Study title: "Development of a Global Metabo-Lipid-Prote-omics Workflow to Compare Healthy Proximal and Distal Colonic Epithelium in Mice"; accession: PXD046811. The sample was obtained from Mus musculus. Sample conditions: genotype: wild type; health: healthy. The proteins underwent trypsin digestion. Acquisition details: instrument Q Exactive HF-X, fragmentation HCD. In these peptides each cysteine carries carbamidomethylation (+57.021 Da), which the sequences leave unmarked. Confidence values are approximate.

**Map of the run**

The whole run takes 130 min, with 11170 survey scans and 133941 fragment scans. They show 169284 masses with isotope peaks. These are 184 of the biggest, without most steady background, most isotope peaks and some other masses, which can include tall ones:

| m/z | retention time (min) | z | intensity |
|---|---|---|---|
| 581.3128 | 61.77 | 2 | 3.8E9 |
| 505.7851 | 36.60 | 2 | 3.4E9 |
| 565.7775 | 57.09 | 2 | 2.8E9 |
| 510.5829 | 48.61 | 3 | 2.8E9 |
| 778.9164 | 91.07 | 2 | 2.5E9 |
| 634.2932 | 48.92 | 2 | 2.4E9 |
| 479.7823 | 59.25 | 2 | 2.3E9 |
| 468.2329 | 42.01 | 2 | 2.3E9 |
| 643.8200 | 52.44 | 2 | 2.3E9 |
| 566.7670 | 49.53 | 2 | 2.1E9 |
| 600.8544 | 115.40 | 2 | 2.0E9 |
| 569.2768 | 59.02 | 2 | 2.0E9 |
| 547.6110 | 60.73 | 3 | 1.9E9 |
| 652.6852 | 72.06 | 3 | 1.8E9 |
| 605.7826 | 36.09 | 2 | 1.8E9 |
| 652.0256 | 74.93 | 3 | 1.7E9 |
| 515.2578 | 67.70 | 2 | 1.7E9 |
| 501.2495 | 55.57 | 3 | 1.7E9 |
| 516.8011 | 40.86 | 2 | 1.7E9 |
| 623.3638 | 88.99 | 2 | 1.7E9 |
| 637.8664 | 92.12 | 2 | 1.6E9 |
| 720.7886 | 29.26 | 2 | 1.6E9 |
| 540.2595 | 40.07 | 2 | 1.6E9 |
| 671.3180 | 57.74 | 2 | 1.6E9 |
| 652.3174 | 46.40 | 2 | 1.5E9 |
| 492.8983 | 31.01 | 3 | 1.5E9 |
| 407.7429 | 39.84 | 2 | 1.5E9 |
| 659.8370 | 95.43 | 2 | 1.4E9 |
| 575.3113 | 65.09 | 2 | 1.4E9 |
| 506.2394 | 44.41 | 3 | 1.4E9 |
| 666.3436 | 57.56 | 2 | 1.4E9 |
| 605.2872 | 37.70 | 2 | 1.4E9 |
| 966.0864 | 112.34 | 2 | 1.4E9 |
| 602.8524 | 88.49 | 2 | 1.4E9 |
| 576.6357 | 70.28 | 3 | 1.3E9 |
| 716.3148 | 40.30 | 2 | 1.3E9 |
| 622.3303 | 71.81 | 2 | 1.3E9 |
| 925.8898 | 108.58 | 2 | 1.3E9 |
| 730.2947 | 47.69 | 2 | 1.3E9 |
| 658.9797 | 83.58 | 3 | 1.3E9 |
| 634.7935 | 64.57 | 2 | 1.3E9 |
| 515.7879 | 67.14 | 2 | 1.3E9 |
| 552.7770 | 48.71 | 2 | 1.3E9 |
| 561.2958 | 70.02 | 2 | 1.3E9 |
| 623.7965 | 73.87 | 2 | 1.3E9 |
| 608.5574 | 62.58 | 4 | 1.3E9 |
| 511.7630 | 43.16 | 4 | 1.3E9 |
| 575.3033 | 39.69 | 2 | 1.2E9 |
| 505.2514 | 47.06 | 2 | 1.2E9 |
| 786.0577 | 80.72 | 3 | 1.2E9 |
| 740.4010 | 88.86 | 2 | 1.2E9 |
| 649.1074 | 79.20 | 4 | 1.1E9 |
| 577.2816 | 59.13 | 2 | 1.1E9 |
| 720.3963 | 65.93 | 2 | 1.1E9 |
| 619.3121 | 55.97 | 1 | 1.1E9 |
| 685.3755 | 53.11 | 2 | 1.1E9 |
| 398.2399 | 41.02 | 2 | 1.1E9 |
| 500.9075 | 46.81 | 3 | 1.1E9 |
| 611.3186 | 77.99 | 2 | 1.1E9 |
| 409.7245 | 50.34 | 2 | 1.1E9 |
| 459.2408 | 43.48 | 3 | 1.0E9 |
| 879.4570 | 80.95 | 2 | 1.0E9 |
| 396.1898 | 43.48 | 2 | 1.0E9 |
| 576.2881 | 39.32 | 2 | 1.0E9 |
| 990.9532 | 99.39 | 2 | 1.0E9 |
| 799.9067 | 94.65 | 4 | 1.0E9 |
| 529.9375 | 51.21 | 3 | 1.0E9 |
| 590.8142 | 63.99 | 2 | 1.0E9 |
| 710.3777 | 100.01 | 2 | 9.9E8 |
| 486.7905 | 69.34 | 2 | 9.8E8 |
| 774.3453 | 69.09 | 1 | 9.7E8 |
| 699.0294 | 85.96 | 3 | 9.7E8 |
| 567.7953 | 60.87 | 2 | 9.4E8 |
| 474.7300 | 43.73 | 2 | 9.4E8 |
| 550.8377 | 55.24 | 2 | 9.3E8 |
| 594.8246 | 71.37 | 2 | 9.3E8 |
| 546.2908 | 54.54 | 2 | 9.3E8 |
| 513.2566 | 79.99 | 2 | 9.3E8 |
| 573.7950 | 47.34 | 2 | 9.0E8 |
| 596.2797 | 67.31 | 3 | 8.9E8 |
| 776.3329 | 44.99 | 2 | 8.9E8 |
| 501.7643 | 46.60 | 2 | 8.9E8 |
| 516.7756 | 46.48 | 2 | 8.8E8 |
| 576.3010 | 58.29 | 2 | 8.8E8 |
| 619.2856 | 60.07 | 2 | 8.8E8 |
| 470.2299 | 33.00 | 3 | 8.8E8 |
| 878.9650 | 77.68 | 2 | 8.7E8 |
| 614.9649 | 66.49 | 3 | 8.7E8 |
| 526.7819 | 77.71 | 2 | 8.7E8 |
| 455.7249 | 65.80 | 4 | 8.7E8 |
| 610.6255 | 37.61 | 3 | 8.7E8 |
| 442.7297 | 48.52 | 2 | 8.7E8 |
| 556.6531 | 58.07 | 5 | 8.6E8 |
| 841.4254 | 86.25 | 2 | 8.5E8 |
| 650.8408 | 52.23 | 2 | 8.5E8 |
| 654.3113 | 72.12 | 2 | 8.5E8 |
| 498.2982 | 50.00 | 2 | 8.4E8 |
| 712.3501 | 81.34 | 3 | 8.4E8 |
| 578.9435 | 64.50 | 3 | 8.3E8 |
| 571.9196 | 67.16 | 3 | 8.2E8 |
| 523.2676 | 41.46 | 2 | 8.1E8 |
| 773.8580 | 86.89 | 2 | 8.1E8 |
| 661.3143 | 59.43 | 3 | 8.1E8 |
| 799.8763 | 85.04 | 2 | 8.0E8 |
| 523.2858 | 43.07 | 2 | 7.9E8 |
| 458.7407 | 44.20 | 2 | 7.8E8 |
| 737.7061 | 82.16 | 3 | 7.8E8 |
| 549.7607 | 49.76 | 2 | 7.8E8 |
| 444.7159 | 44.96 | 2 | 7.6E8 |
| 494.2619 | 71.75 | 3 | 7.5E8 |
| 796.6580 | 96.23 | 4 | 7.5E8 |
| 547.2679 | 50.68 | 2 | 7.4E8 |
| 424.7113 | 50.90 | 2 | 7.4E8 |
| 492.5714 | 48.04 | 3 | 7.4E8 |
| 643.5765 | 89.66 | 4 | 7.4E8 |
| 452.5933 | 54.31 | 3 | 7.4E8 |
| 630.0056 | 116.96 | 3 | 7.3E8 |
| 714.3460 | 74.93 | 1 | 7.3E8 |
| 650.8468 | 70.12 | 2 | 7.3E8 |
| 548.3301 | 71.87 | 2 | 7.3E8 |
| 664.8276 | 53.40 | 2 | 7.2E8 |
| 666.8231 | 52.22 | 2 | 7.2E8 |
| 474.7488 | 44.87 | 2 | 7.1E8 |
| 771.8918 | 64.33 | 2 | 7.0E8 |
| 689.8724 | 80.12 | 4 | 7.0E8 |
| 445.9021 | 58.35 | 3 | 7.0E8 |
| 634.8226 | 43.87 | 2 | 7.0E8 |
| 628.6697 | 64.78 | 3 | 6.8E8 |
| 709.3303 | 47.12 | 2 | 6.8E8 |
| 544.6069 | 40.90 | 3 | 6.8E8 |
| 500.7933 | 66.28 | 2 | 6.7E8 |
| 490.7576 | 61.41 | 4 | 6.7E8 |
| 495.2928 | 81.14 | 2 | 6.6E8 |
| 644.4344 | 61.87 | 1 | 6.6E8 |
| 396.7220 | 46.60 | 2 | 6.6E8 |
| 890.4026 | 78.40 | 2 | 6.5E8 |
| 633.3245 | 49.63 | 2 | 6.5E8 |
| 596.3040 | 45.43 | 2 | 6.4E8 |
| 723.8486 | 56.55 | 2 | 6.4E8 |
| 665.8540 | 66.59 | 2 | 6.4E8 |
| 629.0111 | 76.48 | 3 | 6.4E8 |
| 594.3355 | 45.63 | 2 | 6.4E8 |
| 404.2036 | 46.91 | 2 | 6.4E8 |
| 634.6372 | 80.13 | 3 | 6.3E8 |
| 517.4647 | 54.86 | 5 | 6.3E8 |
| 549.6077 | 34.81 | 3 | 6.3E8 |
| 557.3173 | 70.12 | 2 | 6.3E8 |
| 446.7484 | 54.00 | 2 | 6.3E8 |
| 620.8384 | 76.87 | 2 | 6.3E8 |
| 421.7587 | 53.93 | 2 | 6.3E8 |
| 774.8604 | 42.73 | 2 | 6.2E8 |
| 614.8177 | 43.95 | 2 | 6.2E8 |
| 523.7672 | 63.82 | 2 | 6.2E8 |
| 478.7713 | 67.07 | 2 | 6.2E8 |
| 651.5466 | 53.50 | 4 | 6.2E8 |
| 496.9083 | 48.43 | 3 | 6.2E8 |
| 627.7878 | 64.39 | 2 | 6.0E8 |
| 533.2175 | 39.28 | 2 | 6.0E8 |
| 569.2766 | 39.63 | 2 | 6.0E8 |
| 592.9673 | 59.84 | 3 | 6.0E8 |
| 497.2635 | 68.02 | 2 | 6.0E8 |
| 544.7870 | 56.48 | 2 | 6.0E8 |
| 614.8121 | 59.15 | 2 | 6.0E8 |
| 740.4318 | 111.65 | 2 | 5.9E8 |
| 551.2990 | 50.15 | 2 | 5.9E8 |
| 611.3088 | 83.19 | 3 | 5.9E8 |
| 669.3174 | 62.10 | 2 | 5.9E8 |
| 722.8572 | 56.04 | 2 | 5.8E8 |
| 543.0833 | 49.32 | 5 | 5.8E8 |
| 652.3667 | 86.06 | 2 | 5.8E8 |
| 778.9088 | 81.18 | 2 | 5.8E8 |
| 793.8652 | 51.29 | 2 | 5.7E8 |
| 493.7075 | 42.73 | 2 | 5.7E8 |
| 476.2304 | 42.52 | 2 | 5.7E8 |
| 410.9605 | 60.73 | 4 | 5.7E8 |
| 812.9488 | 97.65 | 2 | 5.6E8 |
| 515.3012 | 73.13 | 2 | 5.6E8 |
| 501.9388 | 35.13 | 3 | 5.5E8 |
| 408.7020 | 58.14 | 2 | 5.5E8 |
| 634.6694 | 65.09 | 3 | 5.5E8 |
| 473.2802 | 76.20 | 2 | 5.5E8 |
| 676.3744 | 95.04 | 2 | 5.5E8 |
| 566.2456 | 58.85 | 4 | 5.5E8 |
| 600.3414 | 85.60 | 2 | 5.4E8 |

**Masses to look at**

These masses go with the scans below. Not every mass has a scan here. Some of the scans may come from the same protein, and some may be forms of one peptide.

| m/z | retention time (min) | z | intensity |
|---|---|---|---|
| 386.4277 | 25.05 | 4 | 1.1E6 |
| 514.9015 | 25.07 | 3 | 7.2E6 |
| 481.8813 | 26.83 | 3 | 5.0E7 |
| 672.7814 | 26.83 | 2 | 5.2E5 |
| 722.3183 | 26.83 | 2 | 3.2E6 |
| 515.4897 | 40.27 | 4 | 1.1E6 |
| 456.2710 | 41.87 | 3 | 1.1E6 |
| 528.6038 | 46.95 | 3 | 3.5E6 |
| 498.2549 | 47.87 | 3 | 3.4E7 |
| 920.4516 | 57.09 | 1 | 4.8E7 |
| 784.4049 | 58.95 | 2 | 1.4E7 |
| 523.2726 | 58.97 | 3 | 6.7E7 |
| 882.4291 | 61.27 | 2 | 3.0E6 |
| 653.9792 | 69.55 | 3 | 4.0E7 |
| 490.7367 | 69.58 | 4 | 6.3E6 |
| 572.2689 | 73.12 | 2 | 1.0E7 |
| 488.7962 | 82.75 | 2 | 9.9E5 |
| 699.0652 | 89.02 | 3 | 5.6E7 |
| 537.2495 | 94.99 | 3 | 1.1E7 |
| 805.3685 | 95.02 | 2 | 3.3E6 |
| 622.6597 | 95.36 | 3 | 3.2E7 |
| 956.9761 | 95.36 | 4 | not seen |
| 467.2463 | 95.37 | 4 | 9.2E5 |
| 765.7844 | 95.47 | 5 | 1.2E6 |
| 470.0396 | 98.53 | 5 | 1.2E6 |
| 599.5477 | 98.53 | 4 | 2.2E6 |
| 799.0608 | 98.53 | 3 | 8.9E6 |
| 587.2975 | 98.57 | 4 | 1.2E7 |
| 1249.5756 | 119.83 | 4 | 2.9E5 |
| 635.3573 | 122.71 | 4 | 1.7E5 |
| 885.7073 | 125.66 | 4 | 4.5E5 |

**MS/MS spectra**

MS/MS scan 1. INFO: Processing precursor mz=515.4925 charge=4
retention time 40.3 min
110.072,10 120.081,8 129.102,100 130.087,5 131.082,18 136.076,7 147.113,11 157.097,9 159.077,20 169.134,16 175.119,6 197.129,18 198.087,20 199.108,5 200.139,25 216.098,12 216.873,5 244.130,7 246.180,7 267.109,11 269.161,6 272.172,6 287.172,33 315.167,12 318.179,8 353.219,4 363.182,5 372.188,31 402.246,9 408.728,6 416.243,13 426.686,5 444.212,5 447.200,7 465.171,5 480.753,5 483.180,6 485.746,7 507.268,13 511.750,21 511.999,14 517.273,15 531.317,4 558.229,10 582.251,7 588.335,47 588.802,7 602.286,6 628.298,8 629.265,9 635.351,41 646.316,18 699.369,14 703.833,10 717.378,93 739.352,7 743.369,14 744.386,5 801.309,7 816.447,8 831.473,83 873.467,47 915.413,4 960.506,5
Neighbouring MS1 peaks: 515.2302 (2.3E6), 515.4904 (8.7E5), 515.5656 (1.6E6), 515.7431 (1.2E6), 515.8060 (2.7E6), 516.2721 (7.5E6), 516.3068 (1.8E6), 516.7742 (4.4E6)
Fragment ions: 175.12 [y1 +R]; 272.17 [y2 +P]; 588.80 [y9^2+]; 646.32 [y10^2+ +D]; 703.83 [y11^2+ +D]; 739.35 [y12^2+ +A]; 267.11 [b2 +HE]; 483.18 [b4 +ES]; 582.25 [b5 +V]; 465.17 [b4-H2O]; 110.07 [immonium H]; 120.08 [immonium F]
Putative IDs: {"HEESVADDFEDEKQKPR": 0.90}
From: DNA repair protein complementing XP-C cells homolog (Xpc, P51612)

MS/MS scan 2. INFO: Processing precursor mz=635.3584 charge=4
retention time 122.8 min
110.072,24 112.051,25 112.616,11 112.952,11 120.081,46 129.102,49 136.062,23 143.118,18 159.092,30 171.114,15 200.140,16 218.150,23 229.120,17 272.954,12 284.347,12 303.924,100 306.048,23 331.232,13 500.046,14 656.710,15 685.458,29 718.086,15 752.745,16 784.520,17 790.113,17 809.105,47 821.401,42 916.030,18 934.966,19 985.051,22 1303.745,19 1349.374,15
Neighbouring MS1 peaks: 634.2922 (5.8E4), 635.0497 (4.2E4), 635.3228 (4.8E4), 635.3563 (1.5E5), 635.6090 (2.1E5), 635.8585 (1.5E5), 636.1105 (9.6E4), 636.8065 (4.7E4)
Fragment ions: 218.15 [y2 +AK]; 331.23 [y3 +L]; 685.46 [y6 +QLL]; 784.52 [y7 +V]; 1303.75 [y12]; 916.03 [y17^2+]; 656.71 [y18^3+ +H]; 718.09 [y20^3+ +AL]; 790.11 [y22^3+ +DT]; 809.11 [y23^3+ +G]; 171.11 [b2 +LG]; 821.40 [b16^2+]; 129.10 [y1-H2O]; 200.14 [y2-H2O]; 143.12 [a2]; 229.12 [int(DI)]; 110.07 [immonium H]; 159.09 [immonium W]
Putative IDs: {"LGDTALHAAAWKGYADIVQLLLAK": 0.90}
From: Osteoclast-stimulating factor 1 (Ostf1, Q62422)

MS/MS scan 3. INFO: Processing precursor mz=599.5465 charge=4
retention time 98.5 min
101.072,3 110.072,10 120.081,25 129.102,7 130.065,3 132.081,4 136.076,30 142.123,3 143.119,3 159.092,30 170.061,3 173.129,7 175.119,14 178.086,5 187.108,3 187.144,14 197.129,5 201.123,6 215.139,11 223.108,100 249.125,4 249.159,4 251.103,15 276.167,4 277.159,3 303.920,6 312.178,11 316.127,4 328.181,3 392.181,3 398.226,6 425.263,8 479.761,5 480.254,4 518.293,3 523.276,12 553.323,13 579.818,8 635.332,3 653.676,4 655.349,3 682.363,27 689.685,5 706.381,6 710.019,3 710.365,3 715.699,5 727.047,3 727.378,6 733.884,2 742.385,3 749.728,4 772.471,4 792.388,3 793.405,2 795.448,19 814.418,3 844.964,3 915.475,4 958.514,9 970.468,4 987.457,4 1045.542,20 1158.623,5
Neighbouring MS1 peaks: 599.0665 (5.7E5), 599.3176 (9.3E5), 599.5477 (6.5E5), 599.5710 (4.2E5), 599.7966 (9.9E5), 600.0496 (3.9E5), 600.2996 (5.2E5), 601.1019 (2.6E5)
Fragment ions: 175.12 [y1 +R]; 312.18 [y2 +H]; 425.26 [y3 +I]; 553.32 [y4 +Q]; 682.36 [y5 +E]; 795.45 [y6 +L]; 398.23 [y6^2+]; 958.51 [y7 +Y]; 479.76 [y7^2+]; 1045.54 [y8 +S]; 523.28 [y8^2+]; 1158.62 [y9 +I]; 579.82 [y9^2+]; 915.48 [y15^2+]; 653.68 [y16^3+ +E]; 715.70 [y17^3+ +W]; 251.10 [b2 +SY]; 223.11 [a2]; 173.13 [int(SL-CO)]; 201.12 [int(SL)]; 316.13 [int(WE)]; 101.07 [immonium Q]; 110.07 [immonium H]; 136.08 [immonium Y]; 159.09 [immonium W]
Putative IDs: {"SYWEDNKNSLISYLEQIHR": 0.99}
From: Carboxypeptidase E (Cpe, Q00493)

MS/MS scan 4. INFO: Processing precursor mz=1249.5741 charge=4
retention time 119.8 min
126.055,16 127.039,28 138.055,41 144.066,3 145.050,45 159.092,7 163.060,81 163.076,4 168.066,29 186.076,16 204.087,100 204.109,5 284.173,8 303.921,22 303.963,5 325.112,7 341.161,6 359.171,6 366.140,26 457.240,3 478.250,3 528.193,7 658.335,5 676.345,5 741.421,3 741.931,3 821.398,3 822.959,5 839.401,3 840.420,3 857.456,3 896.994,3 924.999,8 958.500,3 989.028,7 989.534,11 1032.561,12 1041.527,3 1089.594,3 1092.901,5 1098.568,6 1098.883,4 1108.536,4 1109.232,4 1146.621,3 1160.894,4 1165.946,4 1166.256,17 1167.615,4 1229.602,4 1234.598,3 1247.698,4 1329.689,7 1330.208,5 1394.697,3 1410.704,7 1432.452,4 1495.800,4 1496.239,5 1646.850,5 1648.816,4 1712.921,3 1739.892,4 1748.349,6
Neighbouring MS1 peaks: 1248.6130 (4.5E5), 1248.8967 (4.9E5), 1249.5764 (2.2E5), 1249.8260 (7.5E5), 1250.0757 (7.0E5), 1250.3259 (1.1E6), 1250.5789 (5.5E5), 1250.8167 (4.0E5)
Fragment ions: 284.17 [y2 +HK]; 741.42 [y13^2+]; 822.96 [y14^2+ +Y]; 925.00 [y16^2+ +GF]; 989.03 [y18^2+ +GA]; 1032.56 [y19^2+ +S]; 359.17 [b3 +ATW]; 676.35 [b6 +FGL]; 839.40 [b7 +Y]; 1229.60 [b10 +YNL]; 341.16 [b3-H2O]; 658.34 [b6-H2O]; 821.40 [b7-H2O]; 1496.24 [b27-H2O^2+]; 138.06 [ox HexNAc fragment]; 144.07 [ox HexNAc fragment]; 168.07 [ox HexNAc-2H2O]; 186.08 [ox HexNAc-H2O]; 204.09 [ox HexNAc]; 366.14 [ox HexHexNAc]; 528.19 [ox Hex2HexNAc]; 1165.95 [Y1^3+]; 1646.85 [Y0^2+]; 159.09 [immonium W]; 989.53 [y18^2+ isotope]
Putative IDs: {"ATWFGLYYN[Glycan:HexNAc2Hex8]LSGAGFYPHPIGLELLIDHK": 0.90}
From: Amine oxidase [copper-containing] 3 (Aoc3, O70423)

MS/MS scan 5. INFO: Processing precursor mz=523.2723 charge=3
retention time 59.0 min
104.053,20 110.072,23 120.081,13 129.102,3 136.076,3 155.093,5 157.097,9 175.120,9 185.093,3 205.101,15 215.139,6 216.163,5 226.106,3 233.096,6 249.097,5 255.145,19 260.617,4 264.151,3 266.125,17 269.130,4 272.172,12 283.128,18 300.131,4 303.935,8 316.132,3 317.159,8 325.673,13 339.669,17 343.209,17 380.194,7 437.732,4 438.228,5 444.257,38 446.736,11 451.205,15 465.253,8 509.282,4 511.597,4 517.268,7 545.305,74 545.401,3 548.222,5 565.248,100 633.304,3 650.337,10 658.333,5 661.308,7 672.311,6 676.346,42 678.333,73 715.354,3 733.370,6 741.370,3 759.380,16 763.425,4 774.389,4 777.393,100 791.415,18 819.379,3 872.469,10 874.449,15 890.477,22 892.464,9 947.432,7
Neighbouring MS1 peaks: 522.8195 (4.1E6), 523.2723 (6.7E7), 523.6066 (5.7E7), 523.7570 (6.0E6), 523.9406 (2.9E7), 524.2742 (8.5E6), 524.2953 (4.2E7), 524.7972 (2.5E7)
Fragment ions: 175.12 [y1 +R]; 272.17 [y2 +P]; 343.21 [y3 +A]; 444.26 [y4 +T]; 545.31 [y5 +T]; 676.35 [y6 +M]; 777.39 [y7 +T]; 890.48 [y8 +L]; 266.13 [b2 +HQ]; 451.21 [b4 +GQ]; 226.11 [b4^2+]; 565.25 [b5 +N]; 283.13 [b5^2+]; 678.33 [b6 +L]; 339.67 [b6^2+]; 791.42 [b7 +L]; 892.46 [b8 +T]; 446.74 [b8^2+]; 255.15 [y2-NH3]; 264.15 [y5-H2O^2+]; 658.33 [y6-H2O]; 759.38 [y7-H2O]; 380.19 [y7-H2O^2+]; 872.47 [y8-H2O]; 249.10 [b2-NH3]; 548.22 [b5-NH3]; 661.31 [b6-NH3]; 774.39 [b7-NH3]; 874.45 [b8-H2O]; 437.73 [b8-H2O^2+]; 650.34 [a6]; 763.43 [a7]; 517.27 [p-H2O^3+]; 205.10 [int(TM-CO)]; 215.14 [int(LT)]; 233.10 [int(TM)]; 300.13 [int(GQN)]; 104.05 [immonium M]; 110.07 [immonium H]
Putative IDs: {"HQGQNLLTMTTAPR": 0.99}
From: Amine oxidase [copper-containing] 3 (Aoc3, O70423)

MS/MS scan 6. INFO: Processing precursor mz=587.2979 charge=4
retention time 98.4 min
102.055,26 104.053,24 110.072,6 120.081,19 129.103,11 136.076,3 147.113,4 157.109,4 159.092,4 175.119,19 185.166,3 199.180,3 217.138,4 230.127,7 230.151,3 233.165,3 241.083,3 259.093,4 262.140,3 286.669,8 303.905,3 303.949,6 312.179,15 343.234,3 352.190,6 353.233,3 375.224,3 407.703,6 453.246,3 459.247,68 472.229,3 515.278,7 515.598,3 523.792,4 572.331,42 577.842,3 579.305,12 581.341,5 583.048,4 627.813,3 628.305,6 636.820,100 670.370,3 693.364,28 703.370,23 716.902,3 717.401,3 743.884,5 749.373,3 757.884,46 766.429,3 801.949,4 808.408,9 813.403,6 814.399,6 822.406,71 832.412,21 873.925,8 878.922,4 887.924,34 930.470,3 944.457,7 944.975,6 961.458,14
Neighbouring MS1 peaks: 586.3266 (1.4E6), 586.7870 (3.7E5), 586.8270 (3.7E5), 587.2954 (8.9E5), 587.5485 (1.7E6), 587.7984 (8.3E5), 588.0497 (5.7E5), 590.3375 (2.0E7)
Fragment ions: 175.12 [y1 +R]; 312.18 [y2 +H]; 459.25 [y3 +F]; 230.13 [y3^2+]; 572.33 [y4 +I]; 286.67 [y4^2+]; 703.37 [y5 +M]; 352.19 [y5^2+]; 832.41 [y6 +E]; 961.46 [y7 +E]; 353.23 [b3 +RPV]; 581.34 [b5 +LD]; 515.28 [b8^2+ +REY]; 579.31 [b9^2+ +Q]; 636.82 [b10^2+ +D]; 693.36 [b11^2+ +I]; 757.88 [b12^2+ +E]; 822.41 [b13^2+ +E]; 887.92 [b14^2+ +M]; 157.11 [y1-H2O]; 814.40 [y6-H2O]; 407.70 [y6-H2O^2+]; 472.23 [y7-H2O^2+]; 627.81 [b10-H2O^2+]; 628.31 [b10-NH3^2+]; 749.37 [b12-NH3^2+]; 813.40 [b13-H2O^2+]; 878.92 [b14-H2O^2+]; 241.08 [int(EE-H2O)]; 259.09 [int(EE)]; 102.06 [immonium E]; 104.05 [immonium M]; 110.07 [immonium H]; 120.08 [immonium F]; 136.08 [immonium Y]
Putative IDs: {"RPVLDREYQDIEEMIFHR": 0.99}
From: Amine oxidase [copper-containing] 3 (Aoc3, O70423)

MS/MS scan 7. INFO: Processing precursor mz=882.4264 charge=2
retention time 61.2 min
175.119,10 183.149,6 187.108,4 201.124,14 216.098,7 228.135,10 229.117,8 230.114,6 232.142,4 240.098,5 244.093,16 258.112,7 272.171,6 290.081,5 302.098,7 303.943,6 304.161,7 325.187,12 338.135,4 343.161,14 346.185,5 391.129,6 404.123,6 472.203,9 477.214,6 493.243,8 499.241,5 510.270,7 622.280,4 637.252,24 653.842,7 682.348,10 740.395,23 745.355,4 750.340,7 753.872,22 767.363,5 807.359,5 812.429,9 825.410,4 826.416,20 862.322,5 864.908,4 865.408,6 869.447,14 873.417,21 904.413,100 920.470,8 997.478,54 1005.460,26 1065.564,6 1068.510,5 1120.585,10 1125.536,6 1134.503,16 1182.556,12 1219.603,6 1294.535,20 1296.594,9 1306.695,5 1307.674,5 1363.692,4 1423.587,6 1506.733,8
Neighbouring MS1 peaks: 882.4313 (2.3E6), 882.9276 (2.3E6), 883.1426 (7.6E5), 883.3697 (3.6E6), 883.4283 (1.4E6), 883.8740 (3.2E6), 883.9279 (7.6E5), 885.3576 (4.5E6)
Fragment ions: 175.12 [y1 +R]; 304.16 [y2 +E]; 740.40 [y6]; 997.48 [y8 +PC]; 499.24 [y8^2+]; 1068.51 [y9 +A]; 1125.54 [y10 +G]; 1182.56 [y11 +G]; 1296.59 [y12 +N]; 1506.73 [y14 +PL]; 753.87 [y14^2+]; 258.11 [b2 +QE]; 767.36 [b8]; 745.36 [y14-NH3^2+]; 240.10 [b2-H2O]; 338.14 [b3-NH3]; 622.28 [b6-NH3]; 750.34 [b8-NH3]; 230.11 [a2]; 873.42 [p-H2O^2+]; 325.19 [int(PLN)]; 510.27 [int(PLNGGA)]
Putative IDs: {"QEPLNGGAPCPPLEER": 0.99}
From: Somatomedin-B and thrombospondin type-1 domain-containing protein (Sbspon, Q3UPR9)
Probable second peptide in the scan: DINECETPGICMNGR (2+, m/z 883.37): 229.12 [b2]; 232.14 [y2]; 343.16 [b3]; 346.19 [y3]; 472.20 [b4]; 637.25 [y5]; 807.36 [y7]; 862.32 [b7]; 904.41 [y8]; 1005.46 [y9]; 1134.50 [y10]; 1294.54 [y11]

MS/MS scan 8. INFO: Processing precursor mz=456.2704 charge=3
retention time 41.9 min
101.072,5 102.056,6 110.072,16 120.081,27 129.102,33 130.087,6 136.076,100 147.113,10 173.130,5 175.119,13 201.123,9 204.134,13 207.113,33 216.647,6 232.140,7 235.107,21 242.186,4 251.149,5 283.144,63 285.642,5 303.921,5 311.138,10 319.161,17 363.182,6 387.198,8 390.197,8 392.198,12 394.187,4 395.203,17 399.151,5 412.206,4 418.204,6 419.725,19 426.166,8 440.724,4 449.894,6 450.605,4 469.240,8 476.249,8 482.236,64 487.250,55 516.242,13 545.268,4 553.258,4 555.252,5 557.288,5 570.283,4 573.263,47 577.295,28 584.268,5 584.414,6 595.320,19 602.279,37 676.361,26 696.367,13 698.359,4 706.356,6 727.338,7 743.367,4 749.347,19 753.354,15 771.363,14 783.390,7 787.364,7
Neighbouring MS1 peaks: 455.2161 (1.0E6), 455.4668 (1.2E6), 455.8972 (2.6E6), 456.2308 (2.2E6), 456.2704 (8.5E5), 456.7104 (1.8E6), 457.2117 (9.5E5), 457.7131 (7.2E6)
Fragment ions: 147.11 [y1 +K]; 584.41 [y5]; 570.28 [b4]; 285.64 [b4^2+]; 783.39 [b6 +VN]; 392.20 [b6^2+]; 440.72 [b7^2+ +P]; 129.10 [y1-H2O]; 130.09 [y1-NH3]; 553.26 [b4-NH3]; 102.06 [immonium E]; 110.07 [immonium H]; 120.08 [immonium F]
Putative IDs: {"HRFEVNPVLKK": 0.90}
From: CTP synthase 1 (Ctps1, P70698)

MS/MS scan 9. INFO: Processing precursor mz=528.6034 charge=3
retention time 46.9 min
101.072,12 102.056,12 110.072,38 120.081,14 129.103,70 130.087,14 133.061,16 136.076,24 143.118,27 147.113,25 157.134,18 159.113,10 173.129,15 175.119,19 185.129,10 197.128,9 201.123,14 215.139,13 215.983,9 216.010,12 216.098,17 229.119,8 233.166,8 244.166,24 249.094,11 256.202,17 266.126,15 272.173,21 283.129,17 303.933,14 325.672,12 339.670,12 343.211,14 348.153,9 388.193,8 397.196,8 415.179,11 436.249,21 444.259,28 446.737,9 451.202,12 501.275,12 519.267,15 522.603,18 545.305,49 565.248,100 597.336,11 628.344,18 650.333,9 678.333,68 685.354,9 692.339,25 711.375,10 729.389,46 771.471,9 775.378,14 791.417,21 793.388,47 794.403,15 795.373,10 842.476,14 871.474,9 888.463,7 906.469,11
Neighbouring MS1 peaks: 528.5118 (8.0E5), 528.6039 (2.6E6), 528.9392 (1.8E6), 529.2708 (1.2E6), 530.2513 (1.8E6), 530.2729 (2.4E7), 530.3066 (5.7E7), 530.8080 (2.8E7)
Against scan 5, this peptide measures about 15.99 Da heavier. Recurring here: scan 5's b6^2+, b7, b8^2+, y1, y2, y3, y4 and y5. Shifted by that mass: scan 5's y6 to 692.34, y7 to 793.39, y8 to 906.47.
Fragment ions: 175.12 [y1 +R]; 272.17 [y2 +P]; 343.21 [y3 +A]; 444.26 [y4 +T]; 545.31 [y5 +T]; 692.34 [y6 +M[Oxidation]]; 793.39 [y7 +T]; 397.20 [y7^2+]; 906.47 [y8 +L]; 266.13 [b2 +HQ]; 451.20 [b4 +GQ]; 565.25 [b5 +N]; 283.13 [b5^2+]; 678.33 [b6 +L]; 339.67 [b6^2+]; 791.42 [b7 +L]; 446.74 [b8^2+ +T]; 628.34 [y6-CH4SO]; 729.39 [y7-CH4SO]; 775.38 [y7-H2O]; 388.19 [y7-H2O^2+]; 842.48 [y8-CH4SO]; 888.46 [y8-H2O]; 501.28 [y9-H2O^2+]; 650.33 [a6]; 522.60 [p-H2O^3+]; 197.13 [int(LT-H2O)]; 215.14 [int(LT)]; 101.07 [immonium Q]; 110.07 [immonium H]
Putative IDs: {"HQGQNLLTM[Oxidation]TTAPR": 0.99}
From: Amine oxidase [copper-containing] 3 (Aoc3, O70423)

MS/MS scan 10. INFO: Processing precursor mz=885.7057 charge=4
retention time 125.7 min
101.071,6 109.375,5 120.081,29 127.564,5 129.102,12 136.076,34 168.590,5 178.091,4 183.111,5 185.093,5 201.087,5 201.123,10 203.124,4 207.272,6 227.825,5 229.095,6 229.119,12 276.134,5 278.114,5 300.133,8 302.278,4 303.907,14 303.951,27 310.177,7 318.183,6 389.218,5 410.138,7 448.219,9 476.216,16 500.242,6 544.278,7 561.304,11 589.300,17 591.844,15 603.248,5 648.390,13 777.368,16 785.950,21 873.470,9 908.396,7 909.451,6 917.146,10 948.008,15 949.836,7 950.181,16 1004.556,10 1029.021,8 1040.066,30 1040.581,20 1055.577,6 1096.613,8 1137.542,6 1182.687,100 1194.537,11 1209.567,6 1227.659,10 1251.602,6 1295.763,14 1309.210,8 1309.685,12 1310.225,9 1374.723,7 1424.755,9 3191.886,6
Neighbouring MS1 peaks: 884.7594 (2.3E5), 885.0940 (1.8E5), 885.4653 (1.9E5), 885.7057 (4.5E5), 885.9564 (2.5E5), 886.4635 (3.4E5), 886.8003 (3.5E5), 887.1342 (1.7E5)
Fragment ions: 310.18 [y2 +YK]; 948.01 [y16^2+]; 1004.56 [y17^2+ +L]; 1040.07 [y18^2+ +A]; 1096.61 [y19^2+ +L]; 1227.66 [y21^2+ +DF]; 1309.21 [y22^2+ +Y]; 1374.72 [y23^2+ +M]; 949.84 [y24^3+ +V]; 229.12 [b2 +LD]; 129.10 [y1-H2O]; 603.25 [b5-NH3]; 201.12 [a2]; 410.14 [int(MYD)]; 101.07 [immonium Q]; 120.08 [immonium F]; 136.08 [immonium Y]
Putative IDs: {"LDYNNAVMYDFLALGDINKDKVQDVLFLYK picked at isotope +2": 0.75, "LDYN[Deamidated]NAVMYDFLALGDINKDKVQDVLFLYK picked at isotope +1": 0.05, "LDYNN[Deamidated]AVMYDFLALGDINKDKVQDVLFLYK picked at isotope +1": 0.05}
The 1 Da shift has two readings: isotope or deamidation.
From: Protein FAM234A (Fam234a, Q8C0Z1)

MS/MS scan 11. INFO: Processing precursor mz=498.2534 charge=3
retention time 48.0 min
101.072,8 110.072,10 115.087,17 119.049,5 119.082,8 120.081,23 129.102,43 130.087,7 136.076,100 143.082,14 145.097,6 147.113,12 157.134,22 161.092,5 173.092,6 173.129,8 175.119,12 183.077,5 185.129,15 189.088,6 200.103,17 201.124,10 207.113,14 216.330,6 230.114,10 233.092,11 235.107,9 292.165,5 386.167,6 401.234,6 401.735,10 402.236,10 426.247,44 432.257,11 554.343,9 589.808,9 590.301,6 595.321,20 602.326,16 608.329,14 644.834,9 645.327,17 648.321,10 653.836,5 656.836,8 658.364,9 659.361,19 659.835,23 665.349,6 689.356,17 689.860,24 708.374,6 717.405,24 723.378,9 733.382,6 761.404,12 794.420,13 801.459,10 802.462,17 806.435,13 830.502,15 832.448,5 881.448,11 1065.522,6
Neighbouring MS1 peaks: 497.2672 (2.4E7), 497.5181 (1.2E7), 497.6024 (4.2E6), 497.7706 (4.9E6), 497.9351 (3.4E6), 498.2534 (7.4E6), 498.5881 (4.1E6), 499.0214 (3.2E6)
Fragment ions: 175.12 [y1 +R]; 426.25 [y4 +PPG]; 554.34 [y5 +K]; 717.41 [y6 +Y]; 608.33 [y11^2+]; 665.35 [y12^2+ +N]; 656.84 [y12-NH3^2+]; 386.17 [int(GDNV)]; 136.08 [immonium Y]
Putative IDs: {"YNGDNVIYKPPGR": 0.90}
From: Endoplasmic reticulum resident protein 44 (Erp44, Q9D1Q6)

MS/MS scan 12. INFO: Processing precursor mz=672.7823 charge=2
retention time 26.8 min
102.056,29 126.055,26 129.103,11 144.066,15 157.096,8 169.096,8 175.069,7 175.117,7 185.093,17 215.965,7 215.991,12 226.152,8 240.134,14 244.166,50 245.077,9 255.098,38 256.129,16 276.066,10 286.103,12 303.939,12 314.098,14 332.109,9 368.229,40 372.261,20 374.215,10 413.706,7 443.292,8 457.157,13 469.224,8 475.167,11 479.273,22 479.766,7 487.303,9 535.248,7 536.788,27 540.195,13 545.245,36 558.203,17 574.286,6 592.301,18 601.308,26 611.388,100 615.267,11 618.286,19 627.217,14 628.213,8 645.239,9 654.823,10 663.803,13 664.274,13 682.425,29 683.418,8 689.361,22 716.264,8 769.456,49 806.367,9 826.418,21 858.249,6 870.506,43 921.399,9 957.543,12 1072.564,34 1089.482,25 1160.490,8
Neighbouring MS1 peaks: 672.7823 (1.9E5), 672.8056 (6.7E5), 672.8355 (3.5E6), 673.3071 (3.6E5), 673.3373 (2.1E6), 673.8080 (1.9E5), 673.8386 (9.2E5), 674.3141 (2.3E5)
Fragment ions: 175.12 [y1 +R]; 374.22 [y3 +AQ]; 487.30 [y4 +I]; 689.36 [y6 +SD]; 826.42 [y7 +H]; 413.71 [y7^2+]; 535.25 [y9^2+ +DQ]; 615.27 [y10^2+ +C]; 276.07 [b2 +DC]; 469.22 [y8-NH3^2+]; 664.27 [p-NH3^2+]
Putative IDs: {"DCDQHSDIAQR": 0.85}
From: Endoplasmic reticulum resident protein 44 (Erp44, Q9D1Q6)

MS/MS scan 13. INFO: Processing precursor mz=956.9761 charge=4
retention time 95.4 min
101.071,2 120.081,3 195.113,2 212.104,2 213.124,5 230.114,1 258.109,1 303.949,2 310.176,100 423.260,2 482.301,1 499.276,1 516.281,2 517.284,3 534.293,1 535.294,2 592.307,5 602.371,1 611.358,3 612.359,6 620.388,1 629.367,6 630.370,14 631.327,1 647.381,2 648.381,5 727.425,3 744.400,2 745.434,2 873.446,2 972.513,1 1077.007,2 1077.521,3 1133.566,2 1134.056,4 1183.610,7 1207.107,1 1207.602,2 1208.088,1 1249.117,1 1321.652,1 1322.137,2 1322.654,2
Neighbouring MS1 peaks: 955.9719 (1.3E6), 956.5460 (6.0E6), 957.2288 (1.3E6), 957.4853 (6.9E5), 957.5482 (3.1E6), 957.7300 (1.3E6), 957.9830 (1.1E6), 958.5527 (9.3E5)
Fragment ions: 195.11 [y3^2+ +QNK]; 631.33 [y5 +NQ]; 744.40 [y6 +L]; 873.45 [y7 +E]; 972.51 [y8 +V]; 1183.61 [y10 +PN]; 592.31 [y10^2+]; 1077.01 [b20^2+]; 1133.57 [b21^2+ +L]; 1207.11 [b22^2+ +F]; 1321.65 [b24^2+ +TQ]; 1249.12 [b23-NH3^2+]; 101.07 [a2]; 120.08 [immonium F]; 1207.60 [b22^2+ isotope]
Putative IDs: {"AGSTALYWACHGGHKDIVEVLFTQPNVELNQQNK": 0.90}
From: Osteoclast-stimulating factor 1 (Ostf1, Q62422)

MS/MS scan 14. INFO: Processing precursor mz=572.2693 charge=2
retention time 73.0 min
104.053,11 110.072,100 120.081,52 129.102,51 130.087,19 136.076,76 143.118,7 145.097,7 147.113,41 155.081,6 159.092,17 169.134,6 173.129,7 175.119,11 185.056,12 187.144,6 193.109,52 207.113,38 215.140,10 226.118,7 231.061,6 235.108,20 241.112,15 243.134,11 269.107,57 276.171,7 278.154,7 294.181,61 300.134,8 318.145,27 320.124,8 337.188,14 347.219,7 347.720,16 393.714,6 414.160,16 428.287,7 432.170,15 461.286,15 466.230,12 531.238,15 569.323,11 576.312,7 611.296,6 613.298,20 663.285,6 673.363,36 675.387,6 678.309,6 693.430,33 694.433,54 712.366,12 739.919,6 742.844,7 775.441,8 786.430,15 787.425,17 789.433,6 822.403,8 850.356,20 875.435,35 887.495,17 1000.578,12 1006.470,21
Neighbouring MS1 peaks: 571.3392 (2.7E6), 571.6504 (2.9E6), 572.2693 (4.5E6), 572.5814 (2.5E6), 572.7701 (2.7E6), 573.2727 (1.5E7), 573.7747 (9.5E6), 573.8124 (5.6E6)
Fragment ions: 147.11 [y1 +K]; 294.18 [y2 +F]; 466.23 [y4 +GD]; 613.30 [y5 +F]; 712.37 [y6 +V]; 875.44 [y7 +Y]; 1006.47 [y8 +M]; 269.11 [b2 +HM]; 432.17 [b3 +Y]; 531.24 [b4 +V]; 678.31 [b5 +F]; 850.36 [b7 +GD]; 129.10 [y1-H2O]; 130.09 [y1-NH3]; 276.17 [y2-H2O]; 414.16 [b3-H2O]; 241.11 [a2]; 320.12 [int(FGD)]; 104.05 [immonium M]; 110.07 [immonium H]; 120.08 [immonium F]; 136.08 [immonium Y]
Putative IDs: {"HMYVFGDFK": 0.99}
From: Endoplasmic reticulum resident protein 44 (Erp44, Q9D1Q6)
Probable second peptide in the scan: YAEIVHLTLPDGTKR (3+, m/z 571.65): 175.12 [y1]; 235.11 [b2]; 461.29 [y4]; 576.31 [y5]; 673.36 [y6]; 887.50 [y8]; 1000.58 [y9]

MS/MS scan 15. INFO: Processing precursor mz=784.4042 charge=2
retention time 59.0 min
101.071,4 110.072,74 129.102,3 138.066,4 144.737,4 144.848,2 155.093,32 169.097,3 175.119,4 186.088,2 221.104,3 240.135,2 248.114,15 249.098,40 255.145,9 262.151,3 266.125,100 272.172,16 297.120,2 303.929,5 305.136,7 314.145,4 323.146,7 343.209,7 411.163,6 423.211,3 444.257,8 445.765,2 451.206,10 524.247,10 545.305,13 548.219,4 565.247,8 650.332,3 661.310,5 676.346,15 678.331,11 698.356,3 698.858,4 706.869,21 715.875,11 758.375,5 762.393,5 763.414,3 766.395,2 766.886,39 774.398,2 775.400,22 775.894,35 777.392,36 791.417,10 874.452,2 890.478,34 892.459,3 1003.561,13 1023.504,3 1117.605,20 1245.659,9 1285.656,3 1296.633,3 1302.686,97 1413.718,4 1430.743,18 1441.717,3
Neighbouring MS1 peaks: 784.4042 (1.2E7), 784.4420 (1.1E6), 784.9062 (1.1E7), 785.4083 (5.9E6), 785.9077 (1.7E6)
The same neutral mass as scan 5, at another charge and at about the same time. Recurring here: scan 5's y1, y2, y3, y4, y5, y6, y7 and y8.
Fragment ions: 175.12 [y1 +R]; 272.17 [y2 +P]; 343.21 [y3 +A]; 444.26 [y4 +T]; 545.31 [y5 +T]; 676.35 [y6 +M]; 777.39 [y7 +T]; 890.48 [y8 +L]; 1003.56 [y9 +L]; 1117.61 [y10 +N]; 1245.66 [y11 +Q]; 1302.69 [y12 +G]; 1430.74 [y13 +Q]; 715.88 [y13^2+]; 266.13 [b2 +HQ]; 323.15 [b3 +G]; 451.21 [b4 +Q]; 565.25 [b5 +N]; 678.33 [b6 +L]; 791.42 [b7 +L]; 892.46 [b8 +T]; 1023.50 [b9 +M]; 1296.63 [b12 +TTA]; 255.15 [y2-NH3]; 1285.66 [y12-NH3]; 1413.72 [y13-NH3]; 706.87 [y13-H2O^2+]; 248.11 [b2-H2O]; 249.10 [b2-NH3]; 305.14 [b3-H2O]; 548.22 [b5-NH3]; 661.31 [b6-NH3]; 874.45 [b8-H2O]; 423.21 [a4]; 775.40 [p-H2O^2+]; 775.89 [p-NH3^2+]; 169.10 [int(AP)]; 186.09 [int(QG)]; 314.15 [int(QGQ)]; 101.07 [immonium Q]; 110.07 [immonium H]
Putative IDs: {"HQGQNLLTMTTAPR": 0.99}
From: Amine oxidase [copper-containing] 3 (Aoc3, O70423)

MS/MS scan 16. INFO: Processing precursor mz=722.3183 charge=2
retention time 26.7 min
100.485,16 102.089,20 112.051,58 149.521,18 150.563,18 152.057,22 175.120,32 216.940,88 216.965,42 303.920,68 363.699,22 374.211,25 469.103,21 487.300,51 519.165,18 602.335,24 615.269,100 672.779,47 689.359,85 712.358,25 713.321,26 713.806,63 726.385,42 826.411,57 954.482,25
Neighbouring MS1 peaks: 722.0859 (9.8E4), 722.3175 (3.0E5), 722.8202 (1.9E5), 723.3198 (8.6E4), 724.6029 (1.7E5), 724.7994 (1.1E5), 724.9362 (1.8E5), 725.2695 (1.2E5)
Relative to scan 12, the neutral mass is about 99.07 Da heavier. The two peak together, so the shorter may have broken off the longer in the ion source. Shared peaks include scan 12's y1, y3, y4, y6, y7 and y10^2+.
Fragment ions: 175.12 [y1 +R]; 374.21 [y3 +AQ]; 487.30 [y4 +I]; 602.34 [y5 +D]; 689.36 [y6 +S]; 826.41 [y7 +H]; 954.48 [y8 +Q]; 615.27 [y10^2+ +CD]; 672.78 [y11^2+ +D]; 713.32 [p-H2O^2+]; 713.81 [p-NH3^2+]
Putative IDs: {"VDCDQHSDIAQR": 0.99}
From: Endoplasmic reticulum resident protein 44 (Erp44, Q9D1Q6)

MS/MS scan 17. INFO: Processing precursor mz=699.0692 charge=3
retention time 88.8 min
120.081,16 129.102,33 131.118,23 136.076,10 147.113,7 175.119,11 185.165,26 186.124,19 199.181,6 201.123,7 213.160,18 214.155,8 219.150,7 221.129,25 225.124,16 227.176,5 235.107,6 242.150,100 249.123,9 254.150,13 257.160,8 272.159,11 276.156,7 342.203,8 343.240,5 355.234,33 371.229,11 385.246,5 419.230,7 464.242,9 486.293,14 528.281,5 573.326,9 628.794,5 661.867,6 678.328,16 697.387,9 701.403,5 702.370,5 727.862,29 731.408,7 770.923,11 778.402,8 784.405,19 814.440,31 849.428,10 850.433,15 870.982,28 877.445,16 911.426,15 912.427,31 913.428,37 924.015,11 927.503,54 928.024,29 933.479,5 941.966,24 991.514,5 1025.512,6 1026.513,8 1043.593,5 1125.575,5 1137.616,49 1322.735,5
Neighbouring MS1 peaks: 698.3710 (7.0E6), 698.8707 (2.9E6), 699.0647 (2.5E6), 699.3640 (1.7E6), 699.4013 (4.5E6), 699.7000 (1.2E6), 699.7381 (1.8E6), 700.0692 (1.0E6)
Fragment ions: 147.11 [y1 +K]; 276.16 [y2 +E]; 486.29 [y4 +PI]; 573.33 [y5 +S]; 702.37 [y6 +E]; 464.24 [y8^2+ +PQ]; 1137.62 [y10 +PL]; 1322.74 [y12 +GK]; 661.87 [y12^2+]; 697.39 [y13^2+ +A]; 770.92 [y14^2+ +F]; 814.44 [y15^2+ +S]; 870.98 [y16^2+ +L]; 242.15 [b2 +IQ]; 355.23 [b3 +I]; 129.10 [y1-H2O]; 371.23 [y3-H2O]; 225.12 [b2-NH3]; 214.16 [a2]; 257.16 [int(AGK)]; 419.23 [int(LSFA)]; 120.08 [immonium F]
Putative IDs: {"IQILSFAGKPLPQESPIEK": 0.90}
From: Amine oxidase [copper-containing] 3 (Aoc3, O70423)

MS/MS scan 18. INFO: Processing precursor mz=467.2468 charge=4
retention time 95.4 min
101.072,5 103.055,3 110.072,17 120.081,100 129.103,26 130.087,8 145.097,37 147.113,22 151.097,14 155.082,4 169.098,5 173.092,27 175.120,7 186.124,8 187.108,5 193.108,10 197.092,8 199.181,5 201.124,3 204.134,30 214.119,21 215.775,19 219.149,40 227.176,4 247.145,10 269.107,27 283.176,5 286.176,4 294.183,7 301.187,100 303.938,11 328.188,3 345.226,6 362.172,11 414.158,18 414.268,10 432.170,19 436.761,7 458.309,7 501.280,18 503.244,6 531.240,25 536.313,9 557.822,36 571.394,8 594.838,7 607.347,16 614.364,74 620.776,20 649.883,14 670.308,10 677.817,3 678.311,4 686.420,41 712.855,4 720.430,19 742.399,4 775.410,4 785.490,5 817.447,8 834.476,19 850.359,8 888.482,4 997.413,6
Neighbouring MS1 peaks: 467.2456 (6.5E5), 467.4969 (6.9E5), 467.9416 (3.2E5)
Relative to scan 14, the neutral mass is about 722.43 Da heavier. Shared peaks include scan 14's b2, b3, b4, b5, b7 and y1.
Fragment ions: 147.11 [y1 +K]; 204.13 [y2 +G]; 301.19 [y3 +P]; 151.10 [y3^2+]; 414.27 [y4 +I]; 594.84 [y11^2+]; 269.11 [b2 +HM]; 432.17 [b3 +Y]; 531.24 [b4 +V]; 678.31 [b5 +F]; 850.36 [b7 +GD]; 620.78 [b10^2+ +FKD]; 670.31 [b11^2+ +V]; 129.10 [y1-H2O]; 130.09 [y1-NH3]; 186.12 [y2-H2O]; 187.11 [y2-NH3]; 283.18 [y3-H2O]; 414.16 [b3-H2O]; 503.24 [a4]; 155.08 [int(PG)]; 199.18 [int(LI-CO)]; 227.18 [int(LI)]; 328.19 [int(DVL)]; 110.07 [immonium H]; 120.08 [immonium F]
Putative IDs: {"HMYVFGDFKDVLIPGK": 0.99}
From: Endoplasmic reticulum resident protein 44 (Erp44, Q9D1Q6)
Probable second peptide in the scan: FVDILGLR (2+, m/z 466.78): 175.12 [y1]; 247.15 [b2]; 345.23 [y3]; 362.17 [b3]; 458.31 [y4]; 571.39 [y5]; 686.42 [y6]; 785.49 [y7]

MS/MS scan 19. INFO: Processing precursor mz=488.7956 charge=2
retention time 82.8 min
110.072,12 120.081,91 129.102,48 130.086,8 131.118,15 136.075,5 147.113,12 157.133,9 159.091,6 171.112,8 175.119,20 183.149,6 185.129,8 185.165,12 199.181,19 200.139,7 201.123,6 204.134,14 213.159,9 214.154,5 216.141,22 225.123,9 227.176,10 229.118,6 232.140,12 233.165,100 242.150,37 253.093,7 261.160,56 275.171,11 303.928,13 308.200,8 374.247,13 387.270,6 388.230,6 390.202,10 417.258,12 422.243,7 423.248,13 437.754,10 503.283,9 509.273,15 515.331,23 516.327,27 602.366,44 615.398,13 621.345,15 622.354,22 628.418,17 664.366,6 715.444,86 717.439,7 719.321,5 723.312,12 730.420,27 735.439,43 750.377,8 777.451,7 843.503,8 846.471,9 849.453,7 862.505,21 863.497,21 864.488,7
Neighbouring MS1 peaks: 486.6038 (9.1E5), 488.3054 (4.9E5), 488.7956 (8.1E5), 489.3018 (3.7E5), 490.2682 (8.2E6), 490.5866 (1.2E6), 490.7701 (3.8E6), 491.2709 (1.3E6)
Fragment ions: 147.11 [y1 +K]; 204.13 [y2 +G]; 275.17 [y3 +A]; 422.24 [y4 +F]; 509.27 [y5 +S]; 622.35 [y6 +L]; 735.44 [y7 +I]; 863.50 [y8 +Q]; 242.15 [b2 +IQ]; 129.10 [y1-H2O]; 130.09 [y1-NH3]; 717.44 [y7-H2O]; 846.47 [y8-NH3]; 423.25 [y8-H2O^2+]; 225.12 [b2-NH3]; 214.15 [a2]; 120.08 [immonium F]
Putative IDs: {"IQILSFAGK": 0.99}
From: Amine oxidase [copper-containing] 3 (Aoc3, O70423)

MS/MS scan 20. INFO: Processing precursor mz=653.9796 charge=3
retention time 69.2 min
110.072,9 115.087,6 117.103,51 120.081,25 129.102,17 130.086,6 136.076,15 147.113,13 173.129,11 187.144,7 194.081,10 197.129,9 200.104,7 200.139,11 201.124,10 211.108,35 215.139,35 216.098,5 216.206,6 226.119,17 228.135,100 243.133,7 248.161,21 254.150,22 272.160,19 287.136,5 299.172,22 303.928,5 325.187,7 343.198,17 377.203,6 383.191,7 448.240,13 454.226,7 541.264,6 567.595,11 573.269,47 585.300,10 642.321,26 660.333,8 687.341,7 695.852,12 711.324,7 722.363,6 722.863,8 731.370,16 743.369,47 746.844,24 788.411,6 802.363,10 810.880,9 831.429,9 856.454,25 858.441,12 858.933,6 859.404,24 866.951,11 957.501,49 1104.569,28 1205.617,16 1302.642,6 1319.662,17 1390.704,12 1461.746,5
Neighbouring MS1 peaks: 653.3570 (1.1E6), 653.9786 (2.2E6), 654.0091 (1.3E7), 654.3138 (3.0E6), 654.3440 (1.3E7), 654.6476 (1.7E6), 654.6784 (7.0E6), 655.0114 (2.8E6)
Fragment ions: 147.11 [y1 +K]; 711.32 [y11^2+]; 746.84 [y12^2+ +A]; 810.88 [y13^2+ +Q]; 859.40 [y14^2+ +P]; 573.27 [y14^3+]; 243.13 [b2 +EL]; 129.10 [y1-H2O]; 130.09 [y1-NH3]; 802.36 [y13-NH3^2+]; 215.14 [a2]; 110.07 [immonium H]; 120.08 [immonium F]; 136.08 [immonium Y]
Putative IDs: {"ELPQASGLLHHCCFYK": 0.90}
From: Amine oxidase [copper-containing] 3 (Aoc3, O70423)
Probable second peptide in the scan: VQASLAANTFTITGHAETK (3+, m/z 654.01): 228.14 [b2]; 248.16 [y2]; 299.17 [b3]; 377.20 [y3]; 448.24 [y4]; 585.30 [y5]; 642.32 [y6]; 743.37 [y7]; 856.45 [b9]; 957.50 [y9]; 1104.57 [b11]; 1205.62 [y11]; 1319.66 [y12]; 1390.70 [y13]

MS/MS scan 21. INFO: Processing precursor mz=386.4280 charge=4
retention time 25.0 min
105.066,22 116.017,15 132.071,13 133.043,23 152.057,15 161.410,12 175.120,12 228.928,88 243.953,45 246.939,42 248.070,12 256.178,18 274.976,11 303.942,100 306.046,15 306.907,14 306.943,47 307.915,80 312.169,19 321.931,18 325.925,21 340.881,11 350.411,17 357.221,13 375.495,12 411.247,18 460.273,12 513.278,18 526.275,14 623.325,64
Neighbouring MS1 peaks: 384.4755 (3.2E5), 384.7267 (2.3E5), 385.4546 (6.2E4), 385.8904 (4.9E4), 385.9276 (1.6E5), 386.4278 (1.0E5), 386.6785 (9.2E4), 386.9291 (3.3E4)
Fragment ions: 175.12 [y1 +R]; 411.25 [y3 +VH]; 526.28 [y4 +D]; 623.33 [y5 +P]; 312.17 [y5^2+]; 256.18 [b2 +RV]; 513.28 [b4 +EQ]; 357.22 [a3]; 133.04 [immonium C(cam)]
Putative IDs: {"RVEQCSCPDVHR": 0.99}
From: Somatomedin-B and thrombospondin type-1 domain-containing protein (Sbspon, Q3UPR9)

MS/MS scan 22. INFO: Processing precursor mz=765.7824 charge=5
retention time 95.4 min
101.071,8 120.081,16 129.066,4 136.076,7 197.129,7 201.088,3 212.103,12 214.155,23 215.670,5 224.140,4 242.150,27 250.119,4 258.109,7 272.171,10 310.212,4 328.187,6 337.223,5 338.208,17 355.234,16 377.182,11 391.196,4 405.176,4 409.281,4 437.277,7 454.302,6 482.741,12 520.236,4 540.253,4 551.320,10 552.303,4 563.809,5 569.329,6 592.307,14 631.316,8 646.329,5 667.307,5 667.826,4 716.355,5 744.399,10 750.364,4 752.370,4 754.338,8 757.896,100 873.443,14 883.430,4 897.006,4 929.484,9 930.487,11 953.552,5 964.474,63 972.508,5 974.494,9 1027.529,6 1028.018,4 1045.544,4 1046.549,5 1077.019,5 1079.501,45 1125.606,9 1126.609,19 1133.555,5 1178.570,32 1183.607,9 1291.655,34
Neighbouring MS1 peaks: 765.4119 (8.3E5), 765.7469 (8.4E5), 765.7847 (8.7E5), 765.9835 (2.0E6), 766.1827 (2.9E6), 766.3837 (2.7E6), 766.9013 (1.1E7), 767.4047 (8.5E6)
The same neutral mass as scan 13, in a different charge state and at about the same time. Recurring here: scan 13's b20^2+, b21^2+, y5, y6, y7, y8, y10 and y10^2+.
Fragment ions: 631.32 [y5]; 744.40 [y6 +L]; 873.44 [y7 +E]; 972.51 [y8 +V]; 1183.61 [y10 +PN]; 592.31 [y10^2+]; 129.07 [b2 +AG]; 1077.02 [b20^2+]; 1133.56 [b21^2+ +L]; 101.07 [a2]; 120.08 [immonium F]; 136.08 [immonium Y]
Putative IDs: {"AGSTALYWACHGGHKDIVEVLFTQPNVELNQQNK": 0.60}
From: Osteoclast-stimulating factor 1 (Ostf1, Q62422), if the peptide is right

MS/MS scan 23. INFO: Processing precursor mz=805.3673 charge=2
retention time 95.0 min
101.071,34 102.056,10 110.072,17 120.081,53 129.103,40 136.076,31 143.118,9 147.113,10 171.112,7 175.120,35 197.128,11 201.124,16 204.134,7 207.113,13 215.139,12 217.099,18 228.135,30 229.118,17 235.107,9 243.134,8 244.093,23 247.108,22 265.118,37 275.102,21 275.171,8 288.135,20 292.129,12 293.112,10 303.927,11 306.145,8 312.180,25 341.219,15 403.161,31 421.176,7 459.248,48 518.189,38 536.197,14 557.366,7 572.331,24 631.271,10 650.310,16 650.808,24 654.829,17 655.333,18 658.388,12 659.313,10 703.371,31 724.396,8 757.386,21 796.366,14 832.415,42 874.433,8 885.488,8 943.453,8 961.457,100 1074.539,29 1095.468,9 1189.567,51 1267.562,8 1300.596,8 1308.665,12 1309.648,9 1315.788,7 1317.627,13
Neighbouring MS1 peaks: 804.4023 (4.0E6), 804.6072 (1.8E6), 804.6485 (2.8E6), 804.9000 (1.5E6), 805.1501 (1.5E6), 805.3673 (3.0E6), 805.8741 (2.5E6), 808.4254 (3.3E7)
Compared with scan 6, this peptide measures about 736.44 Da lighter. Shared peaks include scan 6's y1, y2, y3, y4, y5, y6 and y7.
Fragment ions: 175.12 [y1 +R]; 312.18 [y2 +H]; 459.25 [y3 +F]; 572.33 [y4 +I]; 703.37 [y5 +M]; 832.42 [y6 +E]; 961.46 [y7 +E]; 1074.54 [y8 +I]; 1189.57 [y9 +D]; 1317.63 [y10 +Q]; 659.31 [y10^2+]; 293.11 [b2 +EY]; 421.18 [b3 +Q]; 536.20 [b4 +D]; 943.45 [y7-H2O]; 1300.60 [y10-NH3]; 650.31 [y10-H2O^2+]; 650.81 [y10-NH3^2+]; 275.10 [b2-H2O]; 403.16 [b3-H2O]; 518.19 [b4-H2O]; 631.27 [b5-H2O]; 102.06 [a1]; 265.12 [a2]; 796.37 [p-H2O^2+]; 201.12 [int(DI-CO)]; 215.14 [int(IE-CO)]; 229.12 [int(DI)]; 243.13 [int(IE)]; 244.09 [int(QD)]; 292.13 [int(YQ)]; 101.07 [immonium Q]; 110.07 [immonium H]; 120.08 [immonium F]; 136.08 [immonium Y]
Putative IDs: {"EYQDIEEMIFHR": 0.99}
From: Amine oxidase [copper-containing] 3 (Aoc3, O70423)

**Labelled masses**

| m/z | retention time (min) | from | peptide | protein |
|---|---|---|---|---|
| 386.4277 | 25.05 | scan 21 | RVEQCSCPDVHR | Sbspon |
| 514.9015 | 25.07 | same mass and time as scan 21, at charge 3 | RVEQCSCPDVHR | Sbspon |
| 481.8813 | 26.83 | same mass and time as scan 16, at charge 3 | VDCDQHSDIAQR | Erp44 |
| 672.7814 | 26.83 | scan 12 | DCDQHSDIAQR | Erp44 |
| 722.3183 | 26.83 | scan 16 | VDCDQHSDIAQR | Erp44 |
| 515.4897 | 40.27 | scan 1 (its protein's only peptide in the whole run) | HEESVADDFEDEKQKPR | Xpc (rests on one peptide) |
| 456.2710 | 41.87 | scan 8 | HRFEVNPVLKK | Ctps1 |
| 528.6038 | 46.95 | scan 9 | HQGQNLLTM[Oxidation]TTAPR | Aoc3 |
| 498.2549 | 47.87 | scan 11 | YNGDNVIYKPPGR | Erp44 |
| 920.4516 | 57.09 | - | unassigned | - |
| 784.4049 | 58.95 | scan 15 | HQGQNLLTMTTAPR | Aoc3 |
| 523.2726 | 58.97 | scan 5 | HQGQNLLTMTTAPR | Aoc3 |
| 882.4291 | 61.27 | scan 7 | QEPLNGGAPCPPLEER | Sbspon |
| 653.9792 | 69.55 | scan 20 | ELPQASGLLHHCCFYK | Aoc3 |
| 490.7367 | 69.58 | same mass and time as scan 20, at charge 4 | ELPQASGLLHHCCFYK | Aoc3 |
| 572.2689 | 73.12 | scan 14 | HMYVFGDFK | Erp44 |
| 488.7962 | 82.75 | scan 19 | IQILSFAGK | Aoc3 |
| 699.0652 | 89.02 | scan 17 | IQILSFAGKPLPQESPIEK | Aoc3 |
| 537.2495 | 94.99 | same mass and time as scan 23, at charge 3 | EYQDIEEMIFHR | Aoc3 |
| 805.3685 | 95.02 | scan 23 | EYQDIEEMIFHR | Aoc3 |
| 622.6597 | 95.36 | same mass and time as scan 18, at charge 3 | HMYVFGDFKDVLIPGK | Erp44 |
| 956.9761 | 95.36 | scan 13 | AGSTALYWACHGGHKDIVEVLFTQPNVELNQQNK | Ostf1 |
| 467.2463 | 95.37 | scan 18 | HMYVFGDFKDVLIPGK | Erp44 |
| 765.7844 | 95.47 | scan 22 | AGSTALYWACHGGHKDIVEVLFTQPNVELNQQNK (uncertain) | Ostf1, if the peptide is right |
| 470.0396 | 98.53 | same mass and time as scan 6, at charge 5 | RPVLDREYQDIEEMIFHR | Aoc3 |
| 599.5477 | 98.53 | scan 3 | SYWEDNKNSLISYLEQIHR | Cpe |
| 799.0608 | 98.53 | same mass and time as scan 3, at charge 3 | SYWEDNKNSLISYLEQIHR | Cpe |
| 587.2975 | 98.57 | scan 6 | RPVLDREYQDIEEMIFHR | Aoc3 |
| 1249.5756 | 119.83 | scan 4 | ATWFGLYYN[Glycan:HexNAc2Hex8]LSGAGFYPHPIGLELLIDHK | Aoc3 |
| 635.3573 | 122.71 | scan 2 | LGDTALHAAAWKGYADIVQLLLAK | Ostf1 |
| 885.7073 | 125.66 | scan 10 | LDYNNAVMYDFLALGDINKDKVQDVLFLYK picked at isotope +2 (uncertain) | Fam234a |

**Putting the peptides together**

- Scans 2 and 13: 2 peptides of Osteoclast-stimulating factor 1 (Ostf1, Q62422). These scans cover residues 105-162 of its 215 residues. Scan 22 may belong here too.
- Scans 4, 5, 6, 9, 15, 17, 19, 20 and 23: 7 peptides of Amine oxidase [copper-containing] 3 (Aoc3, O70423). These scans cover residues 169-216, 224-252 and 605-623 of its 765 residues.
- Scans 7 and 21: 2 peptides of Somatomedin-B and thrombospondin type-1 domain-containing protein (Sbspon, Q3UPR9). These scans cover residues 103-118 and 249-260 of its 264 residues.
- Scans 11, 12, 14, 16 and 18: 5 peptides of Endoplasmic reticulum resident protein 44 (Erp44, Q9D1Q6). These scans cover residues 90-101, 204-216 and 328-343 of its 406 residues.